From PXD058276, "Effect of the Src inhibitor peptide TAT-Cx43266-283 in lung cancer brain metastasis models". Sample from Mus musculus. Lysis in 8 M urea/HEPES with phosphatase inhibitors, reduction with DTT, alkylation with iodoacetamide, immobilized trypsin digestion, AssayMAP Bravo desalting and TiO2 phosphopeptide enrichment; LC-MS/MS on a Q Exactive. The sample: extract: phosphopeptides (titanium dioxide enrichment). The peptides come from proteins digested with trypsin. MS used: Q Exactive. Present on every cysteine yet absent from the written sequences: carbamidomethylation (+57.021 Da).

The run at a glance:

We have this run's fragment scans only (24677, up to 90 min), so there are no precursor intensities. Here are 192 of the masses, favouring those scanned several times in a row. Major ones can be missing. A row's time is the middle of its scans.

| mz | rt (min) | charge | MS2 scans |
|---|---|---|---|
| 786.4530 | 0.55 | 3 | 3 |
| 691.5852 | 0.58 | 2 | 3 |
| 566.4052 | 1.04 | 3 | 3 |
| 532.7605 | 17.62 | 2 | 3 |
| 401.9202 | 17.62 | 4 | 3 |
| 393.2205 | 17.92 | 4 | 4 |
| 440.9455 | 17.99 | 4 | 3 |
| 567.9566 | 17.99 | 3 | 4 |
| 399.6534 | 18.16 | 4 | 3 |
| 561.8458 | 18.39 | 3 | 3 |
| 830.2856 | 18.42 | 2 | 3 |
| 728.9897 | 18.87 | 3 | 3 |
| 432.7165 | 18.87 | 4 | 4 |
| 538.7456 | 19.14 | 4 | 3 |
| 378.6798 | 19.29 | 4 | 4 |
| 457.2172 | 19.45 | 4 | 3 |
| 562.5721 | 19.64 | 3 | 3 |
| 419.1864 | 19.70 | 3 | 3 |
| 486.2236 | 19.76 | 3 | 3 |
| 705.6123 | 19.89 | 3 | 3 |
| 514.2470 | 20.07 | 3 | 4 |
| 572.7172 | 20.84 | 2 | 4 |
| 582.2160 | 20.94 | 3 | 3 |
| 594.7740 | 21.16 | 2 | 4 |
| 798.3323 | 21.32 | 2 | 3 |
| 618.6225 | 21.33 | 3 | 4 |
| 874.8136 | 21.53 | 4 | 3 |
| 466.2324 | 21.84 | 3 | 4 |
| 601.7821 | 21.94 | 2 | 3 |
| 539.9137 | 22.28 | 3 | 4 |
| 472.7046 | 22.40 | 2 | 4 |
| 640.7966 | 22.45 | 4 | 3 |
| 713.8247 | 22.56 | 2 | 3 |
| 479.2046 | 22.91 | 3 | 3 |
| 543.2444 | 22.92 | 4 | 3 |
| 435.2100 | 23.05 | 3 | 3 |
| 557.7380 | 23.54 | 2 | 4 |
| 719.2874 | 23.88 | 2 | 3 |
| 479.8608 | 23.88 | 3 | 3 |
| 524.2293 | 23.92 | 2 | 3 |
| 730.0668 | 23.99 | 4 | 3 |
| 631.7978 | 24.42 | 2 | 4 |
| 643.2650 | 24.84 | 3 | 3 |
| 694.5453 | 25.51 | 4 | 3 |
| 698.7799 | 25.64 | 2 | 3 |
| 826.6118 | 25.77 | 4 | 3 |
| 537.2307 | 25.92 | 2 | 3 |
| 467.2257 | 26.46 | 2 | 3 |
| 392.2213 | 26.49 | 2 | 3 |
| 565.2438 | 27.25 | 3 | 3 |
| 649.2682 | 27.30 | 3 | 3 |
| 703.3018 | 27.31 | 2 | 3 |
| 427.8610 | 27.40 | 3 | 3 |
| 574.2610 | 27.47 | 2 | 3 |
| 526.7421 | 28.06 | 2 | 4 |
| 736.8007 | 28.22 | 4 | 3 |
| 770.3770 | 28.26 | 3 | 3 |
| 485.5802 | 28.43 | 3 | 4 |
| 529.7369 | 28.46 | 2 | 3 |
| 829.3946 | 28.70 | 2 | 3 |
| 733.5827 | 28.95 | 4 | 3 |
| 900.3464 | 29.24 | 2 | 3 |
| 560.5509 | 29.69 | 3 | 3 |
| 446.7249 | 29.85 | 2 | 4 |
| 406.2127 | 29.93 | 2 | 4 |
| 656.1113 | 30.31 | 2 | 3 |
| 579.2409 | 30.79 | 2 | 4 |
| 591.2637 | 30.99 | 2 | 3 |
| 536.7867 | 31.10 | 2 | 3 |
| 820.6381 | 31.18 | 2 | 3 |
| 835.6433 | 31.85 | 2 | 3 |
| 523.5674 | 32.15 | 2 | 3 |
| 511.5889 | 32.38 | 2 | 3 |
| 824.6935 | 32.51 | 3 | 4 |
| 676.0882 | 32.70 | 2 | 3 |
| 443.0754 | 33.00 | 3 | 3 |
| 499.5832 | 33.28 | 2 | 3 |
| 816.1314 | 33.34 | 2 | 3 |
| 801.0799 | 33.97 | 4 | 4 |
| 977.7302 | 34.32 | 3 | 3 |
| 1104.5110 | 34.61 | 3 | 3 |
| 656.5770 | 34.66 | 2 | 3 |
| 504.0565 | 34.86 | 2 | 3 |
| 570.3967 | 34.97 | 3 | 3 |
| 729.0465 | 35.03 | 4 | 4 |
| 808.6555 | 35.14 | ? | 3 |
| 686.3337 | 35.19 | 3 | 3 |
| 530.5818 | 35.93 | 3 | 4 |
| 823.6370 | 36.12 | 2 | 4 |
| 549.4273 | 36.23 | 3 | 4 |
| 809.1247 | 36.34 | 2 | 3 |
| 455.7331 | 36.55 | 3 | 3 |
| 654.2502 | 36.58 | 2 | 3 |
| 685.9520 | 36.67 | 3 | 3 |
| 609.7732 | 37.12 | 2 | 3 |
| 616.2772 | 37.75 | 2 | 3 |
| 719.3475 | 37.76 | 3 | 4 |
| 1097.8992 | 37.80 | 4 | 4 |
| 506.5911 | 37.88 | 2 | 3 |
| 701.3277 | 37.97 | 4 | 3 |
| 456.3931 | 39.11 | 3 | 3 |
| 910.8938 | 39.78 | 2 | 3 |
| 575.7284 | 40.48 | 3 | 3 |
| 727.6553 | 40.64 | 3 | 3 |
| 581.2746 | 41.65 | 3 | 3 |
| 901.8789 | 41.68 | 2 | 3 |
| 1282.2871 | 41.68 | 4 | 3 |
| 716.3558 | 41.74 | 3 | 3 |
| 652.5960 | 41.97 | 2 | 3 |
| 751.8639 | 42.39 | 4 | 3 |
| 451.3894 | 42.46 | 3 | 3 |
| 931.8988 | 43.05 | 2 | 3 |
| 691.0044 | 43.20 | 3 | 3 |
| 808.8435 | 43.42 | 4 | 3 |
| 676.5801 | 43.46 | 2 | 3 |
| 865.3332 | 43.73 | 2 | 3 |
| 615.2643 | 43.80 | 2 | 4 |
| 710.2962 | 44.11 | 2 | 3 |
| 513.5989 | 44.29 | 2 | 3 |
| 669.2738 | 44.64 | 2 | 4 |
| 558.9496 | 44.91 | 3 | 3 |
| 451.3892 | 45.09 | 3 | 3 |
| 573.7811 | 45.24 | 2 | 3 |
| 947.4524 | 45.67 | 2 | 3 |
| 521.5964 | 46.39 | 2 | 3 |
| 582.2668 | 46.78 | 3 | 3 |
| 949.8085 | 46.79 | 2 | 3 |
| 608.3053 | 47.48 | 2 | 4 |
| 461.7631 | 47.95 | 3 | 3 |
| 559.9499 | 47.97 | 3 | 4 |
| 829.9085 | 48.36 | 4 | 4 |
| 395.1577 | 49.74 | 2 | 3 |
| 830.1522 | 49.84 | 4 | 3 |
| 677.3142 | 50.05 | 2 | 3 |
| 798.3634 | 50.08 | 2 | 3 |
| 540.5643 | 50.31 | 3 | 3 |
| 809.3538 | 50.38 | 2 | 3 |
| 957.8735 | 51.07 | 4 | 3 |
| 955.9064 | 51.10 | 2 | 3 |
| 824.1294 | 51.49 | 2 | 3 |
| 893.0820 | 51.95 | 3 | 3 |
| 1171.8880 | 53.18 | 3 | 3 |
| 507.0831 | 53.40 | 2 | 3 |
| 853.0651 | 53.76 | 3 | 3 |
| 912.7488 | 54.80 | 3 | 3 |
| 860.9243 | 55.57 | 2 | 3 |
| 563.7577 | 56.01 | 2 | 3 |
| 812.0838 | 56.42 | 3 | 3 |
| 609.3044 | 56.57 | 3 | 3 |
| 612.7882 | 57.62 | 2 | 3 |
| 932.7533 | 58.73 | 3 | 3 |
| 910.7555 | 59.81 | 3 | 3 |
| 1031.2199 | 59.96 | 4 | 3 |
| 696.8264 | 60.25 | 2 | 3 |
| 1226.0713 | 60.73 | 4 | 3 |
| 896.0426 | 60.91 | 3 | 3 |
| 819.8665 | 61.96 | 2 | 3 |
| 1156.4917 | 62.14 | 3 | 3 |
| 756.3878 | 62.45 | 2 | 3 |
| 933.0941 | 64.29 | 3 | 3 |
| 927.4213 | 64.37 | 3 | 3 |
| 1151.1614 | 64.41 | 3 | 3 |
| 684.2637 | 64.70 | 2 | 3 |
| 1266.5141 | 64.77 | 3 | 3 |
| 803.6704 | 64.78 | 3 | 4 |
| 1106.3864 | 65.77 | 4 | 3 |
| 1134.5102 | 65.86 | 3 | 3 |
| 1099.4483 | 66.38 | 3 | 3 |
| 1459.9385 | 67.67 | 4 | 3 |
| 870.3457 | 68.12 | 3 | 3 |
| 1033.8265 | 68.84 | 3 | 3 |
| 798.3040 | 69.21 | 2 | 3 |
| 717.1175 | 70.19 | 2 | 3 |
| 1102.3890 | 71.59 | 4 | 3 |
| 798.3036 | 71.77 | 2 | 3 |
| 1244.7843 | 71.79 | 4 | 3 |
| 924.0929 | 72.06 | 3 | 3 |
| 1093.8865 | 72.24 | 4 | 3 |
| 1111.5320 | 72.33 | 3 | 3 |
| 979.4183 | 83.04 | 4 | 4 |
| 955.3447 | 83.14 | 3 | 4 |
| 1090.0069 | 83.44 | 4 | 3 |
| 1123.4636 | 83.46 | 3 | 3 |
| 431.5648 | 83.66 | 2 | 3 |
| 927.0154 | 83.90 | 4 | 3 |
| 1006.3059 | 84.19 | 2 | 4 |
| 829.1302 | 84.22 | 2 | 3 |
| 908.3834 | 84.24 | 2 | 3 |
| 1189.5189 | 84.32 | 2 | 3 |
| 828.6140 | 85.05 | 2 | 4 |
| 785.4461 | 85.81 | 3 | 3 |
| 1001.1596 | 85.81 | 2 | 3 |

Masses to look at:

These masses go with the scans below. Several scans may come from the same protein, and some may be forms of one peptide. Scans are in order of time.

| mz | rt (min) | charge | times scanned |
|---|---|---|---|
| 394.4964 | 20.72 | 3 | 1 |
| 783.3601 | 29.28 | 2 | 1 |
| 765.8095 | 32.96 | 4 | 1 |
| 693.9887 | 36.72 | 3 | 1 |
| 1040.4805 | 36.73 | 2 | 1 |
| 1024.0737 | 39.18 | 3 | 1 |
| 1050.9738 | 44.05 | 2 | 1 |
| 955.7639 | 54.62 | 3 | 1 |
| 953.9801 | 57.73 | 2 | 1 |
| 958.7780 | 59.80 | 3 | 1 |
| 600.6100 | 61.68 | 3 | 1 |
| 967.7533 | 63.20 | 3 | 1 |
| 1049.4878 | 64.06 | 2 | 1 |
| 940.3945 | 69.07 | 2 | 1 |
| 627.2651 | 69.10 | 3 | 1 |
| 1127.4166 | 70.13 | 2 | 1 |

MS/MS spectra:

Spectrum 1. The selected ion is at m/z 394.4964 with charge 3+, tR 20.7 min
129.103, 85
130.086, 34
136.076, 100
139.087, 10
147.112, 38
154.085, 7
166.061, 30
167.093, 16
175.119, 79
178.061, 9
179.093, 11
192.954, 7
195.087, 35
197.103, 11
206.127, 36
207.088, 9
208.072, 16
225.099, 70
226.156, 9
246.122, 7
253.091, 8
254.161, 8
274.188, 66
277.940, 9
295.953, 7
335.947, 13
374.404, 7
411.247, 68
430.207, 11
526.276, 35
Proposed peptide: SHS(+79.97)TYDHVR 0.70; or SHST(+79.97)YDHVR 0.25
From: Metabotropic glycine receptor (Gpr158, Q8C419)
Fragment ions (best match): 136.08 is Y immonium | 175.12 is y1 | 225.10 is b2 | 411.25 is y3 | 274.19 is y2 | 206.13 is y3++ | 526.28 is y4 | 430.21 is y7-H3PO4++ | 197.10 is a2 | 207.09 is b2-H2O

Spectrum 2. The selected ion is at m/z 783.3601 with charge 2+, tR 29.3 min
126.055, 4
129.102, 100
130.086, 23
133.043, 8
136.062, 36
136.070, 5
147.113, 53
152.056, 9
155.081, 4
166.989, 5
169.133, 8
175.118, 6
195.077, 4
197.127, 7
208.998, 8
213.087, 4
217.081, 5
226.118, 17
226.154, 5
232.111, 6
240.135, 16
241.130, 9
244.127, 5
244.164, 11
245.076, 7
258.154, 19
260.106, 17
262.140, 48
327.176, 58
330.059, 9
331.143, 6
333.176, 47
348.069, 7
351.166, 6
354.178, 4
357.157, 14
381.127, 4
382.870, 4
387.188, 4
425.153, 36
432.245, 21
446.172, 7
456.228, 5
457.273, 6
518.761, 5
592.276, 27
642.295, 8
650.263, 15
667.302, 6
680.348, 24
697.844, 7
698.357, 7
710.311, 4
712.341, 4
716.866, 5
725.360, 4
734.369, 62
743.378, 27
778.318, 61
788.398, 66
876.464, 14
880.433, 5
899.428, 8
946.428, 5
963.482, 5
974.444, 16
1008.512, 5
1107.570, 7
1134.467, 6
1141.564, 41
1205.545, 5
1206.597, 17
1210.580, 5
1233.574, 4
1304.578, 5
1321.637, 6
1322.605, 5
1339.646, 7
Proposed peptide: TRS(+79.97)PQQPVCVADK 0.99
From: Ribosomal RNA processing protein 36 homolog (Rrp36, Q3UFY0)
Fragment ions: 129.10 is y1-H2O | 788.40 is y7 | 734.37 is precursor-H3PO4++ | 778.32 is b6 | 327.18 is b3-H3PO4 | 147.11 is y1 | 262.14 is y2 | 333.18 is y3 | 1141.56 is y10 | 425.15 is b3 | 592.28 is y5 | 680.35 is b6-H3PO4 | 130.09 is y1-NH3 | 432.25 is y4 | 258.15 is b2 | 260.11 is VC internal | 1206.60 is b11-H3PO4 | 226.12 is PQ internal | 974.44 is b8 | 650.26 is b5 | 876.46 is b8-H3PO4 | 357.16 is PVC internal | 241.13 is b2-NH3 | 642.30 is PVCVAD internal | 899.43 is y8-NH3 | 169.13 is PV-CO internal | 133.04 is C(cam) immonium | 197.13 is PV internal | 446.17 is CVAD internal | 1321.64 is b12-H3PO4 | 232.11 is VC-CO internal | 331.14 is CVA internal | 1134.47 is b9 | 456.23 is PVCV internal | 1210.58 is y11-H3PO4 | 244.13 is y2-H2O | 1304.58 is b11 | 354.18 is PQQ internal | 710.31 is b12++

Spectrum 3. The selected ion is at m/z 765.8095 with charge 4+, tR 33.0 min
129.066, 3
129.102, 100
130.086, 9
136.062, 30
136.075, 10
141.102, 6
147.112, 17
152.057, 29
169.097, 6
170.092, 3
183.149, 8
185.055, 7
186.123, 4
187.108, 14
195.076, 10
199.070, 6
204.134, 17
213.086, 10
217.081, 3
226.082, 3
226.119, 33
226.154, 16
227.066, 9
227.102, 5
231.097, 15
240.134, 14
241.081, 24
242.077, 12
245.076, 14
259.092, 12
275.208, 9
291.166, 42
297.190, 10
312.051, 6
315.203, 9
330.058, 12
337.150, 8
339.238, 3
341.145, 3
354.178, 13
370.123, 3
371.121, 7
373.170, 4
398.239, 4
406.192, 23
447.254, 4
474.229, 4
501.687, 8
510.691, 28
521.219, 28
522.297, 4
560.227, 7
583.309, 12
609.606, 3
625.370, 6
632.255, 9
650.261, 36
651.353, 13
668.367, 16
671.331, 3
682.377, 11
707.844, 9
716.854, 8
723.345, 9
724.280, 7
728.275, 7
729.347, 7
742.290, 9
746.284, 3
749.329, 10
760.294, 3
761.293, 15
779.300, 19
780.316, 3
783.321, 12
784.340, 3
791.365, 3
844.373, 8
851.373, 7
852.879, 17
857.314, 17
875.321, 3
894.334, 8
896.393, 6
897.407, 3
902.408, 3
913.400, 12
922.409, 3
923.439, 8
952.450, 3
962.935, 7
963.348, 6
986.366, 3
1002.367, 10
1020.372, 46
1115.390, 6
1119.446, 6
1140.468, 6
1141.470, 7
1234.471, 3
Proposed peptide: EEEDKEDEEKPKIEDVGS(+79.97)DEEDDSGK 0.99
From: Heat shock protein HSP 90-beta (Hsp90ab1, P11499)
Fragment ions: 129.10 is y1-H2O | 1020.37 is y10-H3PO4 | 291.17 is y3 | 650.26 is y6 | 510.69 is y10-H3PO4++ | 521.22 is y5 | 241.08 is b2-H2O | 406.19 is y4 | 779.30 is y7 | 147.11 is y1 | 857.31 is b7-H2O | 204.13 is y2 | 226.15 is KP internal | 231.10 is a2 | 187.11 is y2-NH3 | 245.08 is ED internal | 913.40 is b15-H2O++ | 583.31 is PKIED internal | 259.09 is b2 | 682.38 is PKIEDV internal | 742.29 is b6-H2O | 632.26 is y6-H2O | 130.09 is y1-NH3 | 227.07 is ED-H2O internal | 894.33 is y8 | 851.37 is y16-H3PO4++ | 560.23 is y11-H3PO4++ | 1141.47 is b19++ | 962.94 is b16-H2O++ | 963.35 is y9-H3PO4 | 1119.45 is y11-H3PO4 | 1115.39 is b9-H2O | 186.12 is y2-H2O | 373.17 is EDK internal | 791.37 is b13-H2O++ | 1234.47 is y12-H3PO4 | 339.24 is PKI internal | 922.41 is b15++ | 875.32 is b7 | 986.37 is b8-H2O | 217.08 is ED-CO internal | 370.12 is b3-H2O | 760.29 is b6

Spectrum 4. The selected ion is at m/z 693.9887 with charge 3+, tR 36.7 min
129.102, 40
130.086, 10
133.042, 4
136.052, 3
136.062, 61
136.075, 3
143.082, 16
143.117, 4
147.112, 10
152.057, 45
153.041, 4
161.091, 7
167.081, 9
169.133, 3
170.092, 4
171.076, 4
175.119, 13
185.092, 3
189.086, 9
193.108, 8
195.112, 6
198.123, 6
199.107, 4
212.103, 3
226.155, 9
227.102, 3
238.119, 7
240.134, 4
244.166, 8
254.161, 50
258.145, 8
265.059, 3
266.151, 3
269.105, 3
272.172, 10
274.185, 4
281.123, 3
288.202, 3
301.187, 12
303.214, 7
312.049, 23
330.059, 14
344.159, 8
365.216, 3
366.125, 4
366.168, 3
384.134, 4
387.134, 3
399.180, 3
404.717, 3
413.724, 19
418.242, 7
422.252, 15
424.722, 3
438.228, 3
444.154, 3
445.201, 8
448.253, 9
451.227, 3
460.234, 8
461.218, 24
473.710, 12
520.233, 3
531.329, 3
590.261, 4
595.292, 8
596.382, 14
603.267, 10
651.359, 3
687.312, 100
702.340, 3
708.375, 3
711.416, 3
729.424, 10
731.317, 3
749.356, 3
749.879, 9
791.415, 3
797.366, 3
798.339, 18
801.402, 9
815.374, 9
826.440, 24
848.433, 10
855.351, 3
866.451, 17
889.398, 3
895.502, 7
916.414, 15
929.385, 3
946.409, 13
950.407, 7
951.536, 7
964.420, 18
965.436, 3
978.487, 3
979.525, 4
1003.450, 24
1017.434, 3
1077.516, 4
Proposed peptide: RPS(+79.97)VTQGTGLSTQPECGPK 0.98
From: Non-lysosomal glucosylceramidase (Gba2, Q69ZF3)
Fragment ions: 687.31 is y6 | 254.16 is b2 | 129.10 is y1-H2O | 461.22 is y4 | 1003.45 is y9 | 798.34 is y7-NH3 | 964.42 is b9 | 866.45 is b9-H3PO4 | 916.41 is y8 | 422.25 is b4-H3PO4 | 946.41 is b9-H2O | 301.19 is y3 | 473.71 is b9-H2O++ | 130.09 is y1-NH3 | 147.11 is y1 | 603.27 is b5-H2O | 189.09 is ST internal | 815.37 is y7 | 226.16 is y2-H2O | 258.15 is GLS internal | 445.20 is b8-H2O++ | 244.17 is y2 | 344.16 is y6++ | 161.09 is ST-CO internal | 171.08 is ST-H2O internal | 979.53 is b10-H3PO4 | 199.11 is PE-CO internal | 1077.52 is b10 | 133.04 is C(cam) immonium | 590.26 is y5 | 240.13 is GLS-H2O internal | 889.40 is b8-H2O | 444.15 is PECG internal | 651.36 is b6-H3PO4 | 708.38 is b7-H3PO4 | 265.06 is PS(+79.97) internal | 731.32 is b6-H2O | 387.13 is PEC internal | 227.10 is PE internal | 797.37 is y7-H2O | 520.23 is b4 | 399.18 is y7-H2O++ | 366.17 is b6-H2O++

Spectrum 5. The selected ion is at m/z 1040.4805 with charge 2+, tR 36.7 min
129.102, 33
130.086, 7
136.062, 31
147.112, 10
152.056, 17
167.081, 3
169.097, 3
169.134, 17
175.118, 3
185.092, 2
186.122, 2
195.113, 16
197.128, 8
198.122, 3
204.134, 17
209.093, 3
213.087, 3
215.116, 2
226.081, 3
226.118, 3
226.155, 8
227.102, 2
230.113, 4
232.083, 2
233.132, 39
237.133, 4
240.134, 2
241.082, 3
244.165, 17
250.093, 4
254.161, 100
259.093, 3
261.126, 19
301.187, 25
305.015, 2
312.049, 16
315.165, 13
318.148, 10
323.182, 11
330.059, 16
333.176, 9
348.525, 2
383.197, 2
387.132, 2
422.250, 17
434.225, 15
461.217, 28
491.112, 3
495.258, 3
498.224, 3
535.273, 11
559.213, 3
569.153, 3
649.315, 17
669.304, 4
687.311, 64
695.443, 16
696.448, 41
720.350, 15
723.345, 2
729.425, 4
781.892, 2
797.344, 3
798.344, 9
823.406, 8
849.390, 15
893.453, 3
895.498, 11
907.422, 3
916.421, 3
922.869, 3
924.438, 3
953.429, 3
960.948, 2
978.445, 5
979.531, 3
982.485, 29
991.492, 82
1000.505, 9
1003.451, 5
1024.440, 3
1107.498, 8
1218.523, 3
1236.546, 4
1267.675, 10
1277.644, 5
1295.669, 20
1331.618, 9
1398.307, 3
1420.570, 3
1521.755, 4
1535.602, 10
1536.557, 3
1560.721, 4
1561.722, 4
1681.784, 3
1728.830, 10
Same neutral mass as scan 4, in a different charge state and at about the same time. Shared peaks include that scan's b2, y1, y2, y3, y4, y6, y8 and y9.
Proposed peptide: RPS(+79.97)VTQGTGLSTQPECGPK 0.95
From: Non-lysosomal glucosylceramidase (Gba2, Q69ZF3)
Fragment ions: 254.16 is b2 | 991.49 is precursor-H3PO4++ | 687.31 is y6 | 129.10 is y1-H2O | 461.22 is y4 | 301.19 is y3 | 1295.67 is b13-H3PO4 | 244.17 is y2 | 422.25 is b4-H3PO4 | 323.18 is b3-H3PO4 | 147.11 is y1 | 1728.83 is y17-H3PO4 | 798.34 is y7-NH3 | 1331.62 is y13 | 226.16 is y2-H2O | 130.09 is y1-NH3 | 1003.45 is y9 | 1521.76 is b15-H3PO4 | 1561.72 is y15 iso1 | 230.11 is TQ internal | 669.30 is y6-H2O | 237.13 is b2-NH3 | 1560.72 is y15 | 1681.78 is b16-H3PO4 | 209.09 is PE-H2O internal | 198.12 is QP-CO internal | 979.53 is b10-H3PO4 | 953.43 is y18-H2O++ | 226.12 is QP internal | 916.42 is y8 | 227.10 is PE internal | 387.13 is PEC internal

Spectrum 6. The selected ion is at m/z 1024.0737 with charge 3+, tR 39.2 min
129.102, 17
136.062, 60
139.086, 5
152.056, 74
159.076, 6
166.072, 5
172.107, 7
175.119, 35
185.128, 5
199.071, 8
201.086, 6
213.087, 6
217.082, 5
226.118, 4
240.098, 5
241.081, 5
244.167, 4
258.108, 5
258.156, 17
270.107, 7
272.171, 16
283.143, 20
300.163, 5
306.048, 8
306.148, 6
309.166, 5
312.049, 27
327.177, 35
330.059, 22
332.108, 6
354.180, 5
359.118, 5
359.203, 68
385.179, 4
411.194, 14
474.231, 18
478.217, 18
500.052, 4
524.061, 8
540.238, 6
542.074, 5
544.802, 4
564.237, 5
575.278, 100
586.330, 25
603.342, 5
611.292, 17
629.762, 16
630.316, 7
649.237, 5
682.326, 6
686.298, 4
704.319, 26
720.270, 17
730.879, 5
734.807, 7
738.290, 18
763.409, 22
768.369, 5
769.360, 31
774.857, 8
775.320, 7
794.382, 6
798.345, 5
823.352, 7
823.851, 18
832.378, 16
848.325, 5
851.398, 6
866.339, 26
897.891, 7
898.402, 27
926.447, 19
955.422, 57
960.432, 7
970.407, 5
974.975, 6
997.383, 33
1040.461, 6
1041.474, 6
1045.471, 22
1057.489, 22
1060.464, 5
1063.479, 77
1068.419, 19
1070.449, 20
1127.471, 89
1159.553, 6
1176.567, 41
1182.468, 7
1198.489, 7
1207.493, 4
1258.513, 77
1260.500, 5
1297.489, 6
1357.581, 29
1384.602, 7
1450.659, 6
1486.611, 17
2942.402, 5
Proposed peptide: RTS(+79.97)PSEGAMANDESAEVMGDGESAHDSPR 0.95
From: GTPase-activating protein and VPS9 domain-containing protein 1 (Gapvd1, Q6PAR5)
Fragment ions: 1127.47 is y11 | 1258.51 is y12 | 359.20 is y3 | 955.42 is y9 | 175.12 is y1 | 327.18 is b3-H3PO4 | 997.38 is b9 | 769.36 is y7 | 1357.58 is y13 | 898.40 is y8 | 866.34 is b8 | 1070.45 is y10 | 1068.42 is b10 | 474.23 is y4 | 478.22 is y9++ | 738.29 is b6 | 1486.61 is y14 | 611.29 is y5 | 258.16 is b2 | 720.27 is b6-H2O | 272.17 is y2 | 629.76 is y12++ | 199.07 is SE-H2O internal | 1182.47 is b11 | 734.81 is y14-H2O++ | 1297.49 is b12 | 682.33 is y6 | 159.08 is SA internal | 332.11 is DES internal | 306.15 is y5++ | 201.09 is AE internal | 564.24 is y11++ | 217.08 is SE internal | 258.11 is EGA internal | 768.37 is b8-H3PO4 | 848.33 is b8-H2O | 240.10 is EGA-H2O internal | 359.12 is NDE internal | 385.18 is y7++

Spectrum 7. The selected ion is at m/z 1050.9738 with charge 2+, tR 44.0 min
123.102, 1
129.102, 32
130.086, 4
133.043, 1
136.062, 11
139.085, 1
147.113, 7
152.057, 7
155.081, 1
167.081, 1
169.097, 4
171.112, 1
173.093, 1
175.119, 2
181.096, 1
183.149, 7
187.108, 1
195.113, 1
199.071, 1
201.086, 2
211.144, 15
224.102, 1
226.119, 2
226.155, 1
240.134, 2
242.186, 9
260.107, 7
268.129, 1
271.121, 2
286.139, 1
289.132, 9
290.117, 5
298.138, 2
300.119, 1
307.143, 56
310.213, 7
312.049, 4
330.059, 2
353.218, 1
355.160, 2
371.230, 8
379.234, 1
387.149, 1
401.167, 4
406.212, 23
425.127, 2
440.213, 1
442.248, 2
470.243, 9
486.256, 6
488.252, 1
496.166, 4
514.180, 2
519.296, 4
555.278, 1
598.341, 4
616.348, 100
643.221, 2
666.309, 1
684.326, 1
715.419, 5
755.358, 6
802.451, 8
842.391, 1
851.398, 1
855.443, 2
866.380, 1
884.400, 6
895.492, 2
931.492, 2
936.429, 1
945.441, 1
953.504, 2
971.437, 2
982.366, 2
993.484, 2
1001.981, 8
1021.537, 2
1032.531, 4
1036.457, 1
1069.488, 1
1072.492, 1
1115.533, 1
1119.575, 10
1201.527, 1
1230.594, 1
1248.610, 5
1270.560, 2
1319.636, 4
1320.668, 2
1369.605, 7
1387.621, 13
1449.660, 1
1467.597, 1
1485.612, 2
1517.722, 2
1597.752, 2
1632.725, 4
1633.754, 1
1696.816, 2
Proposed peptide: LKEDS(+79.97)EAESTESVPLVCK 0.99
From: Metabotropic glycine receptor (Gpr158, Q8C419)
Fragment ions: 616.35 is y5 | 307.14 is y2 | 129.10 is y1-H2O | 406.21 is y3 | 211.14 is PL internal | 1387.62 is b13-H3PO4 | 1119.58 is y10 | 470.24 is PLVC internal | 289.13 is y2-H2O | 242.19 is b2 | 371.23 is b3 | 1001.98 is precursor-H3PO4++ | 802.45 is y7 | 310.21 is VPL internal | 260.11 is VC internal | 183.15 is PL-CO internal | 147.11 is y1 | 755.36 is b7-H3PO4 | 884.40 is b8-H3PO4 | 486.26 is b4 | 1248.61 is y11 | 715.42 is y6 | 290.12 is y2-NH3 | 169.10 is SV-H2O internal | 1032.53 is y9 | 1319.64 is y12 | 130.09 is y1-NH3 | 519.30 is y4 | 1632.73 is y15-H3PO4 | 931.49 is y8 | 971.44 is b9-H3PO4 | 1597.75 is b15-H3PO4 | 201.09 is EA internal | 1696.82 is b16-H3PO4 | 1485.61 is b13 | 982.37 is b8 | 1517.72 is y14-H3PO4 | 1467.60 is b13-H2O | 1230.59 is y11-H2O | 555.28 is b5-H3PO4 | 684.33 is b6-H3PO4 | 1201.53 is b11-H3PO4 | 1072.49 is b10-H3PO4 | 945.44 is y17-H3PO4++ | 353.22 is b3-H2O | 173.09 is EA-CO internal | 133.04 is C(cam) immonium | 187.11 is SV internal

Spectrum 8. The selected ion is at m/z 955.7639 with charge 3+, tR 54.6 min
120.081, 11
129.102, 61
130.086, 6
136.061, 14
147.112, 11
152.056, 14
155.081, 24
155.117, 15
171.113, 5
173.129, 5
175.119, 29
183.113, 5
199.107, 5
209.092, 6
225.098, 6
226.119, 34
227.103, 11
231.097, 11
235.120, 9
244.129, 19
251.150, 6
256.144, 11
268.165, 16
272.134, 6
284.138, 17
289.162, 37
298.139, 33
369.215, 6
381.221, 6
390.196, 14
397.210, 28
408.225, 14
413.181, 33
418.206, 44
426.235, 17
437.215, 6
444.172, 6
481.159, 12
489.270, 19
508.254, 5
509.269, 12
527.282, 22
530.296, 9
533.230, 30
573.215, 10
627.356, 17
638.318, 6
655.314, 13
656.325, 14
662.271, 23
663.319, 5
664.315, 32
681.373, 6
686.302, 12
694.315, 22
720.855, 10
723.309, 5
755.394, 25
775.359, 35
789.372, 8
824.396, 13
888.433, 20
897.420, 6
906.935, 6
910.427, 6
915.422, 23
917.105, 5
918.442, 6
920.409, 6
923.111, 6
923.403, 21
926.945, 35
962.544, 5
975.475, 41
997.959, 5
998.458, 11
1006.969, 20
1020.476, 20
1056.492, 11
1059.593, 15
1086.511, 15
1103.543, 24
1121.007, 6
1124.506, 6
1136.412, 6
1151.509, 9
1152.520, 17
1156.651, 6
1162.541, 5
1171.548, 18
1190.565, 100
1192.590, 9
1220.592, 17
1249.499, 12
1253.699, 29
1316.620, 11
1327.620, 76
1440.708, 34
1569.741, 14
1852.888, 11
Proposed peptide: S(+79.97)IDKTEVCPWEIHSQSLLEDENR 0.98
From: Metabotropic glycine receptor (Gpr158, Q8C419)
Fragment ions: 1190.57 is y10 | 1327.62 is y11 | 418.21 is y3 | 975.48 is y8 | 289.16 is y2 | 775.36 is y6 | 926.95 is y15++ | 1440.71 is y12 | 298.14 is b3-H3PO4 | 413.18 is PWE internal | 664.32 is y11++ | 533.23 is y4 | 175.12 is y1 | 755.39 is b7-H3PO4 | 1103.54 is y9 | 915.42 is b8-H3PO4 | 662.27 is y5 | 527.28 is b5-H3PO4 | 1006.97 is y16++ | 888.43 is y7 | 244.13 is DK internal | 1171.55 is y19++ | 426.24 is b4-H3PO4 | 284.14 is PW internal | 1086.51 is y9-NH3 | 656.33 is b6-H3PO4 | 1569.74 is y13 | 655.31 is y11-H2O++ | 256.14 is PW-CO internal | 231.10 is TE internal | 998.46 is y16-NH3++ | 1852.89 is y15 | 1056.49 is y17++ | 720.86 is y12++ | 573.22 is CPWE internal | 789.37 is b13-H3PO4++ | 251.15 is IH internal | 918.44 is y15-NH3++ | 272.13 is y2-NH3 | 444.17 is CPW internal | 1121.01 is y18++ | 225.10 is HS internal | 923.11 is precursor-H3PO4+++ | 997.96 is y16-H2O++ | 183.11 is b2-H3PO4 | 1162.54 is y19-H2O++

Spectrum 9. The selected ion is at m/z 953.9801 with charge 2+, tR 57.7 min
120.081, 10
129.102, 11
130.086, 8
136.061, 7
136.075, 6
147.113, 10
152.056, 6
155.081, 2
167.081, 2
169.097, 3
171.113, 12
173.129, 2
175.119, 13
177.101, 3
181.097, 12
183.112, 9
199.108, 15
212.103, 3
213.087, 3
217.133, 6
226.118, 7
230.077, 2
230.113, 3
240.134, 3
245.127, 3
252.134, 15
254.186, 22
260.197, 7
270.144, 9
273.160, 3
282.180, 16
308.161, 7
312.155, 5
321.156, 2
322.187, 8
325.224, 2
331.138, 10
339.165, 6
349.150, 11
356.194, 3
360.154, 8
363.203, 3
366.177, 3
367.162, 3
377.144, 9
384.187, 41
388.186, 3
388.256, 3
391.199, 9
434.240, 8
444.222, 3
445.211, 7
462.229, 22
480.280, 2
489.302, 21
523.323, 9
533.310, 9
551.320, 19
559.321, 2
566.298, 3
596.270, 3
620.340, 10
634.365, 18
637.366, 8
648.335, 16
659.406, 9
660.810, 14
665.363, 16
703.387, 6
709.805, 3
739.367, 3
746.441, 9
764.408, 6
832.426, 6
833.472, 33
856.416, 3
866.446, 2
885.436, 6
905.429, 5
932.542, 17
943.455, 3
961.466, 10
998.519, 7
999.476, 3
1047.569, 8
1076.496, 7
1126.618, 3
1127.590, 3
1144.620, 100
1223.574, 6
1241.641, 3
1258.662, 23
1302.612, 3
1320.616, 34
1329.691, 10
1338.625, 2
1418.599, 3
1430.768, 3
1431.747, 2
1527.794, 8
Proposed peptide: VS(+79.97)LPTANPDVSSGITQIK 0.99
From: Metabotropic glycine receptor (Gpr158, Q8C419)
Fragment ions: 1144.62 is y11 | 384.19 is PTAN internal | 833.47 is y8 | 1258.66 is y12 | 489.30 is y4 | 551.32 is b6-H3PO4 | 932.54 is y9 | 282.18 is b3-H3PO4 | 252.13 is PTA-H2O internal | 129.10 is y1-H2O | 147.11 is y1 | 1329.69 is y13 | 746.44 is y7 | 270.14 is PTA internal | 659.41 is y6 | 1527.79 is y15 | 130.09 is y1-NH3 | 1047.57 is y10 | 260.20 is y2 | 764.41 is y15++ | 312.16 is PDV internal | 1126.62 is y11-H2O | 388.26 is y3 | 169.10 is b2-H3PO4 | 1241.64 is y12-NH3 | 1127.59 is y11-NH3 | 596.27 is PTANPD internal | 480.28 is b5-H3PO4

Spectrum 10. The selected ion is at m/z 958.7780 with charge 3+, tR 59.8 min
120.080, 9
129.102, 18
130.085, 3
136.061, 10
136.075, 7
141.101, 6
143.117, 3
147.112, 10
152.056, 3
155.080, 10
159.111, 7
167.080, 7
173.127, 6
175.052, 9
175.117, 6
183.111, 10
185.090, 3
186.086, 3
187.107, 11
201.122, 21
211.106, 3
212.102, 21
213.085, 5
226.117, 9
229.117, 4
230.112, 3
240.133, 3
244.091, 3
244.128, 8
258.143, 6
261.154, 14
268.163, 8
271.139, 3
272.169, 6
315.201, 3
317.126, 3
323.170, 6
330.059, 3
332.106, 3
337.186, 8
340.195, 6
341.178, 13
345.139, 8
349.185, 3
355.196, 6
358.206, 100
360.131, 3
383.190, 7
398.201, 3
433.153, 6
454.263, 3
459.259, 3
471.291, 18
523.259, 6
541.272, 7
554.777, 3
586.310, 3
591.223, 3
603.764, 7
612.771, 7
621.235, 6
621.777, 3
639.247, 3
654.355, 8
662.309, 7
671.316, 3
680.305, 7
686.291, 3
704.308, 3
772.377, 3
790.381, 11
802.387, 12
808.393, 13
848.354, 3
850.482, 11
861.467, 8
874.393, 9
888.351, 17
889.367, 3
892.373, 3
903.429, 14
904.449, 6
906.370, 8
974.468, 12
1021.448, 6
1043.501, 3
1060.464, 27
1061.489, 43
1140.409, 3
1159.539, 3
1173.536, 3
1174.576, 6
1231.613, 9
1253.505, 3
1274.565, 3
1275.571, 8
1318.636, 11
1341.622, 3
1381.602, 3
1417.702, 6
Proposed peptide: EVS(+79.97)SRPST(+79.97)PGLSVVSGISATSEDIPNK 0.40; or EVS(+79.97)SRPS(+79.97)TPGLSVVSGISATSEDIPNK 0.25; or EVSS(+79.97)RPST(+79.97)PGLSVVSGISATSEDIPNK 0.15; or EVSS(+79.97)RPS(+79.97)TPGLSVVSGISATSEDIPNK 0.10
From: GTPase-activating protein and VPS9 domain-containing protein 1 (Gapvd1, Q6PAR5)
Fragment ions (best match): 358.21 is y3 | 1061.49 is y21-NH3++ | 201.12 is a2 | 212.10 is PN internal | 471.29 is y4 | 129.10 is y1-H2O | 903.43 is y8 | 261.15 is y2 | 341.18 is y3-NH3 | 974.47 is y9 | 802.39 is y7 | 187.11 is SV internal | 1318.64 is y13 | 147.11 is y1 | 155.08 is PG internal | 1231.61 is y12 | 906.37 is b8-H3PO4 | 268.16 is PGL internal | 244.13 is y2-NH3 | 159.11 is SV-CO internal | 680.31 is b13-H3PO4++ | 167.08 is PS-H2O internal | 541.27 is b5-H3PO4 | 1417.70 is y14 | 621.24 is b5-H2O | 355.20 is PGLS internal | 340.20 is y3-H2O | 1174.58 is y11 | 258.14 is GLS internal | 433.15 is TSED internal | 229.12 is b2 | 586.31 is y5 | 130.09 is y1-NH3 | 1140.41 is b10-H2O | 332.11 is SED internal | 185.09 is PS internal | 1173.54 is b11-H3PO4 | 240.13 is GLS-H2O internal | 360.13 is b6-NH3++ | 1253.51 is b11-H2O | 1043.50 is y10-H2O | 211.11 is b2-H2O | 454.26 is y4-NH3 | 639.25 is b5 | 271.14 is b5-H3PO4++

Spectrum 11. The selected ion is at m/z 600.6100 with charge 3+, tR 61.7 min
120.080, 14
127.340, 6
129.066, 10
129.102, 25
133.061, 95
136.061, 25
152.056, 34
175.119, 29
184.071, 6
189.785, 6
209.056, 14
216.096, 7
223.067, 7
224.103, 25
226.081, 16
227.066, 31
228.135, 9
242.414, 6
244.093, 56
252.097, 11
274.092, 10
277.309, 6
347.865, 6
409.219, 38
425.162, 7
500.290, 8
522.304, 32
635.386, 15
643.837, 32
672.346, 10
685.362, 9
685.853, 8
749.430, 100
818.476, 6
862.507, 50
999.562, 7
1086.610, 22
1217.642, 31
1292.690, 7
Proposed peptide: DQATS(+79.97)MSHINLLFSR 0.95
From: Family with sequence similarity 171, member A1 (Fam171a1, A2ATK9)
Fragment ions: 749.43 is y6 | 244.09 is b2 | 862.51 is y7 | 409.22 is y3 | 643.84 is y11-H3PO4++ | 522.30 is y4 | 1217.64 is y10 | 227.07 is b2-NH3 | 175.12 is y1 | 1086.61 is y9 | 226.08 is b2-H2O | 635.39 is y5 | 120.08 is F immonium | 228.14 is IN internal | 500.29 is y8++ | 999.56 is y8 | 216.10 is a2

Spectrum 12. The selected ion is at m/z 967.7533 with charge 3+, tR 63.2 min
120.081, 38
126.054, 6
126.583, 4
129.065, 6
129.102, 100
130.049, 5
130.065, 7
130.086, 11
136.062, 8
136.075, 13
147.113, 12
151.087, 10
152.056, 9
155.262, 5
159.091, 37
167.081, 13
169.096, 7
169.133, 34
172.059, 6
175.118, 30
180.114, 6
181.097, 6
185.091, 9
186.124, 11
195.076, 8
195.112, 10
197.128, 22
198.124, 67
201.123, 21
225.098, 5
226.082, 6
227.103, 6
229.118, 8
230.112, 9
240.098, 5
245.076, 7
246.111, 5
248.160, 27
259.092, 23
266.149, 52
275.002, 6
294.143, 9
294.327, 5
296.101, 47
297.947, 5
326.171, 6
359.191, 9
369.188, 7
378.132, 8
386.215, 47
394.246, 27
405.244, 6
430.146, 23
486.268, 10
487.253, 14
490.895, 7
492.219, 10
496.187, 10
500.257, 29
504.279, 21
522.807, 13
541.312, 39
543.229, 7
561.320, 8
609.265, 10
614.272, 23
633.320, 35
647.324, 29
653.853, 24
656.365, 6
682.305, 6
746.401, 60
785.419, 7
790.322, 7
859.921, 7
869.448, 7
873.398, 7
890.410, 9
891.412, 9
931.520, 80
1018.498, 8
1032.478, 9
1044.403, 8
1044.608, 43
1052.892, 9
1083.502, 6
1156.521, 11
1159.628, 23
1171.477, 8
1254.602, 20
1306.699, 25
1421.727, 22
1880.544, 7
Proposed peptide: KS(+79.97)PVFSDEDS(+79.97)DLDFDIGKLEQQTK 0.70; or KS(+79.97)PVFS(+79.97)DEDSDLDFDIGKLEQQTK 0.30
From: U3 small nucleolar ribonucleoprotein protein MPP10 (Mphosph10, Q810V0)
Fragment ions (best match): 129.10 is y1-H2O | 931.52 is y8 | 198.12 is b2-H3PO4 | 746.40 is y6 | 296.10 is b2 | 1044.61 is y9 | 541.31 is b5-H3PO4 | 120.08 is F immonium | 633.32 is y5 | 169.13 is PV-CO internal | 248.16 is y2 | 394.25 is b4-H3PO4 | 1306.70 is y11 | 653.85 is y11++ | 1159.63 is y10 | 1421.73 is y12 | 197.13 is PV internal | 201.12 is DL-CO internal | 504.28 is y4 | 1254.60 is y22-H3PO4++ | 487.25 is y4-NH3 | 522.81 is y9++ | 147.11 is y1 | 130.09 is y1-NH3 | 1156.52 is y20-H3PO4++ | 186.12 is GK internal | 486.27 is y4-H2O | 492.22 is b4 | 230.11 is QT internal | 359.19 is y3-NH3 | 229.12 is DL internal | 378.13 is DFD internal | 245.08 is DE internal

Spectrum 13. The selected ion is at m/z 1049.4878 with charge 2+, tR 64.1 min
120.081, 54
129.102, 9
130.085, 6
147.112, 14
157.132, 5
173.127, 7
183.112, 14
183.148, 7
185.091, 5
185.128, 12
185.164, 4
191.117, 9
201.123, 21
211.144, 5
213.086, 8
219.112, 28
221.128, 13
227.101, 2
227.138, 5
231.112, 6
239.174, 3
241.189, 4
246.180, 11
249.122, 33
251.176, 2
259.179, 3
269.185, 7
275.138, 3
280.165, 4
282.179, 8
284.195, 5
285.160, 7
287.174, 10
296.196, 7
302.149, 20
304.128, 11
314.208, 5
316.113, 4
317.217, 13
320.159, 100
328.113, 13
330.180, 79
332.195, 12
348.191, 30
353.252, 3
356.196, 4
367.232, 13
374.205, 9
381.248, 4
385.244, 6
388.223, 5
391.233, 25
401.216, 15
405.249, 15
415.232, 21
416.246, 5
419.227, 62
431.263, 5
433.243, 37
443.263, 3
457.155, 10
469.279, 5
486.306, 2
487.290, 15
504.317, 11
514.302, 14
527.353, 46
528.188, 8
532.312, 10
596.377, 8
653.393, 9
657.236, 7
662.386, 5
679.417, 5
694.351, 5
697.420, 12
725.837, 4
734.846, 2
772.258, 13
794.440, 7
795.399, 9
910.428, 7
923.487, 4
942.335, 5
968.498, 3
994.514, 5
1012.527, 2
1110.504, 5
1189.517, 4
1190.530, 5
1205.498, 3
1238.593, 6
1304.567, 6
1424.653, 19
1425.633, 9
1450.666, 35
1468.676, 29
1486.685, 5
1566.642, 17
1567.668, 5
Proposed peptide: VTFALPDDEAEDTS(+79.97)PLAVK 0.99
From: U3 small nucleolar ribonucleoprotein protein MPP10 (Mphosph10, Q810V0)
Fragment ions: 320.16 is TFA internal | 330.18 is b3-H2O | 419.23 is b4 | 120.08 is F immonium | 527.35 is y5 | 433.24 is TFAL internal | 348.19 is b3 | 1468.68 is y14-H3PO4 | 391.23 is a4 | 201.12 is b2 | 302.15 is TFA-H2O internal | 1566.64 is y14 | 401.22 is b4-H2O | 183.11 is b2-H2O | 514.30 is b5-H2O | 147.11 is y1 | 317.22 is y3 | 328.11 is PDD internal | 332.20 is FAL internal | 697.42 is y7-H3PO4 | 504.32 is a5 | 246.18 is y2 | 457.16 is PDDE internal | 532.31 is b5 | 795.40 is y7 | 129.10 is y1-H2O | 528.19 is PDDEA internal | 596.38 is y6-H3PO4 | 282.18 is ALP internal | 657.24 is PDDEAE internal | 173.13 is a2 | 910.43 is y8 | 130.09 is y1-NH3 | 284.20 is LAV internal | 694.35 is y6 | 1110.50 is y10 | 381.25 is PLAV internal | 316.11 is DEA internal | 734.85 is y14-H3PO4++ | 1012.53 is y10-H3PO4

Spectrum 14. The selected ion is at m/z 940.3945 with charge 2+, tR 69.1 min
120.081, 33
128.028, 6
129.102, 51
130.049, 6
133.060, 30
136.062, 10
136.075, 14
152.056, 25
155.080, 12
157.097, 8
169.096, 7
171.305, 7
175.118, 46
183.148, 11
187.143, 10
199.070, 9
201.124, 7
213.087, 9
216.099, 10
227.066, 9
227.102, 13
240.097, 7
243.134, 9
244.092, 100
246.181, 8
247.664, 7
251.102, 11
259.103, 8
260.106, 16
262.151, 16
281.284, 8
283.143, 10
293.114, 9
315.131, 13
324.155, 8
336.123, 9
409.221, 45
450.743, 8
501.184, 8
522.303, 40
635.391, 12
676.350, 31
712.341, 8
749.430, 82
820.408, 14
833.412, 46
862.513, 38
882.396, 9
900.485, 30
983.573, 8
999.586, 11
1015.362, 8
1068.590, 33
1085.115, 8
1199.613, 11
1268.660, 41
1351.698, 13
Relative to scan 11, this peptide measures about 79.97 Da heavier. The peaks in common include scan 11's b2, y1, y3, y4, y5, y6 and y7.
Proposed peptide: DQAT(+79.97)SMS(+79.97)HINLLFSR 0.60; or DQATS(+79.97)MS(+79.97)HINLLFSR 0.30; or DQAT(+79.97)S(+79.97)MSHINLLFSR 0.05
From: Family with sequence similarity 171, member A1 (Fam171a1, A2ATK9)
Fragment ions (best match): 244.09 is b2 | 749.43 is y6 | 175.12 is y1 | 409.22 is y3 | 522.30 is y4 | 862.51 is y7 | 1068.59 is y9-H3PO4 | 120.08 is F immonium | 262.15 is y2 | 315.13 is b3 | 635.39 is y5 | 1199.61 is y10-H3PO4 | 999.59 is y8 | 216.10 is a2 | 227.07 is b2-NH3

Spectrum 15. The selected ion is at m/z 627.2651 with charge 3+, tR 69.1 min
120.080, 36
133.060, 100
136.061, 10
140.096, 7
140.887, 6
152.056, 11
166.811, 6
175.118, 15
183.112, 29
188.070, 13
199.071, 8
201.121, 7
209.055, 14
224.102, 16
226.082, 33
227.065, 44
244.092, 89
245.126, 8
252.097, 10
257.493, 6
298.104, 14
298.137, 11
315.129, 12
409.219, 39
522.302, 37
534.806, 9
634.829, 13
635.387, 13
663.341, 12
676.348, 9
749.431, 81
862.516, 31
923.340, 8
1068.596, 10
Against scan 11, the neutral mass is about 79.97 Da heavier. Shared peaks include scan 11's b2, y1, y3, y4, y5, y6 and y7.
Proposed peptide: DQATS(+79.97)MS(+79.97)HINLLFSR 0.65; or DQAT(+79.97)SMS(+79.97)HINLLFSR 0.30
From: Family with sequence similarity 171, member A1 (Fam171a1, A2ATK9)
Fragment ions (best match): 244.09 is b2 | 749.43 is y6 | 227.07 is b2-NH3 | 409.22 is y3 | 522.30 is y4 | 120.08 is F immonium | 226.08 is b2-H2O | 862.52 is y7 | 175.12 is y1 | 298.10 is b3-NH3 | 635.39 is y5 | 315.13 is b3 | 1068.60 is y9-H3PO4 | 534.81 is y9-H3PO4++ | 245.13 is y2-NH3

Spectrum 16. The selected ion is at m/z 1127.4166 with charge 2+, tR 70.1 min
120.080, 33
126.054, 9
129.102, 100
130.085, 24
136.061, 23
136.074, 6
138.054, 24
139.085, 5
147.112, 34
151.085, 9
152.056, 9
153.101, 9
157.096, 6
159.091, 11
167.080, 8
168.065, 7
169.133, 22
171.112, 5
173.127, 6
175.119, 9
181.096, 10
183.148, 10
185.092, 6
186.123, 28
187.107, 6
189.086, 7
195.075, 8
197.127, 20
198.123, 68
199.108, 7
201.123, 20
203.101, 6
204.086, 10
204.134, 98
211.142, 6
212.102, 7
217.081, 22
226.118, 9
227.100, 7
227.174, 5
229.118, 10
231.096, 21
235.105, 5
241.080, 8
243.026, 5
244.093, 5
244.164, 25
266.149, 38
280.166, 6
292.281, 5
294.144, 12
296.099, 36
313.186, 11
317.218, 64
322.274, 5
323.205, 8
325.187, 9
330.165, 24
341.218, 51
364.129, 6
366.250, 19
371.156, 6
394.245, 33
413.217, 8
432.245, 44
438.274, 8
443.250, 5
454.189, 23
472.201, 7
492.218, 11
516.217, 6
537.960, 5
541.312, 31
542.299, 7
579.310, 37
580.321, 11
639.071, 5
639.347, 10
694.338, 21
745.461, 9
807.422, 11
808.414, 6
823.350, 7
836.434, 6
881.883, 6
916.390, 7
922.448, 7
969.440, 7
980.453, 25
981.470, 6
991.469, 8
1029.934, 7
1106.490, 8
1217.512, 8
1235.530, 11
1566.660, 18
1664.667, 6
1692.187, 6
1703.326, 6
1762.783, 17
Proposed peptide: KS(+79.97)PVFS(+79.97)DEDS(+79.97)DLDFDIGK 0.90
From: U3 small nucleolar ribonucleoprotein protein MPP10 (Mphosph10, Q810V0)
Fragment ions: 129.10 is y1-H2O | 204.13 is y2 | 198.12 is b2-H3PO4 | 317.22 is y3 | 432.25 is y4 | 579.31 is y5 | 296.10 is b2 | 147.11 is y1 | 120.08 is F immonium | 394.25 is b4-H3PO4 | 541.31 is b5-H3PO4 | 186.12 is y2-H2O | 130.09 is y1-NH3 | 694.34 is y6 | 492.22 is b4 | 807.42 is y7 | 1235.53 is y11-H3PO4 | 991.47 is y9-H3PO4 | 1106.49 is y10-H3PO4 | 922.45 is y8 | 187.11 is y2-NH3 | 364.13 is S(+79.97)PV internal

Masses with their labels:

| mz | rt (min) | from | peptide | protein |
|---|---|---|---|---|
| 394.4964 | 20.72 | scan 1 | SHS(+79.97)TYDHVR (site uncertain) | Gpr158 |
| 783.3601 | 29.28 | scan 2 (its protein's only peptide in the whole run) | TRS(+79.97)PQQPVCVADK | Rrp36 (rests on one peptide) |
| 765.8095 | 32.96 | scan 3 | EEEDKEDEEKPKIEDVGS(+79.97)DEEDDSGK | Hsp90ab1 |
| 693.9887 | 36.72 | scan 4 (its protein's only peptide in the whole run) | RPS(+79.97)VTQGTGLSTQPECGPK | Gba2 (rests on one peptide) |
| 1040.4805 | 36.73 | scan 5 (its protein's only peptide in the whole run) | RPS(+79.97)VTQGTGLSTQPECGPK | Gba2 (rests on one peptide) |
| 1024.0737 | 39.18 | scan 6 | RTS(+79.97)PSEGAMANDESAEVMGDGESAHDSPR | Gapvd1 |
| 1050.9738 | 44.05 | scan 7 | LKEDS(+79.97)EAESTESVPLVCK | Gpr158 |
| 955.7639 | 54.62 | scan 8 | S(+79.97)IDKTEVCPWEIHSQSLLEDENR | Gpr158 |
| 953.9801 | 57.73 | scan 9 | VS(+79.97)LPTANPDVSSGITQIK | Gpr158 |
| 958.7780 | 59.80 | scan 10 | EVS(+79.97)SRPST(+79.97)PGLSVVSGISATSEDIPNK (site uncertain) | Gapvd1 |
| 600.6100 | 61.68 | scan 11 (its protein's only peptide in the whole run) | DQATS(+79.97)MSHINLLFSR | Fam171a1 (rests on one peptide) |
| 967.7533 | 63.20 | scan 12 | KS(+79.97)PVFSDEDS(+79.97)DLDFDIGKLEQQTK (site uncertain) | Mphosph10 |
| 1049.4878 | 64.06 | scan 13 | VTFALPDDEAEDTS(+79.97)PLAVK | Mphosph10 |
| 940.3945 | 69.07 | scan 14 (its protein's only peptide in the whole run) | DQAT(+79.97)SMS(+79.97)HINLLFSR (site uncertain) | Fam171a1 (rests on one peptide) |
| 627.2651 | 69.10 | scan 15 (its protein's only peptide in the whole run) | DQATS(+79.97)MS(+79.97)HINLLFSR (site uncertain) | Fam171a1 (rests on one peptide) |
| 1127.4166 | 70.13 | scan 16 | KS(+79.97)PVFS(+79.97)DEDS(+79.97)DLDFDIGK | Mphosph10 |

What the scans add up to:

- Scans 1, 7, 8 and 9: 4 peptides of Metabotropic glycine receptor (Gpr158, Q8C419). These scans cover residues 817-825, 861-878, 975-992 and 1059-1081 of its 1200 residues.
- Scans 6 and 10: 2 peptides of GTPase-activating protein and VPS9 domain-containing protein 1 (Gapvd1, Q6PAR5). These scans cover residues 755-781 and 1040-1068 of its 1458 residues.
- Scans 12, 13 and 16: 3 peptides of U3 small nucleolar ribonucleoprotein protein MPP10 (Mphosph10, Q810V0). These scans cover residues 163-186 and 333-351 of its 681 residues.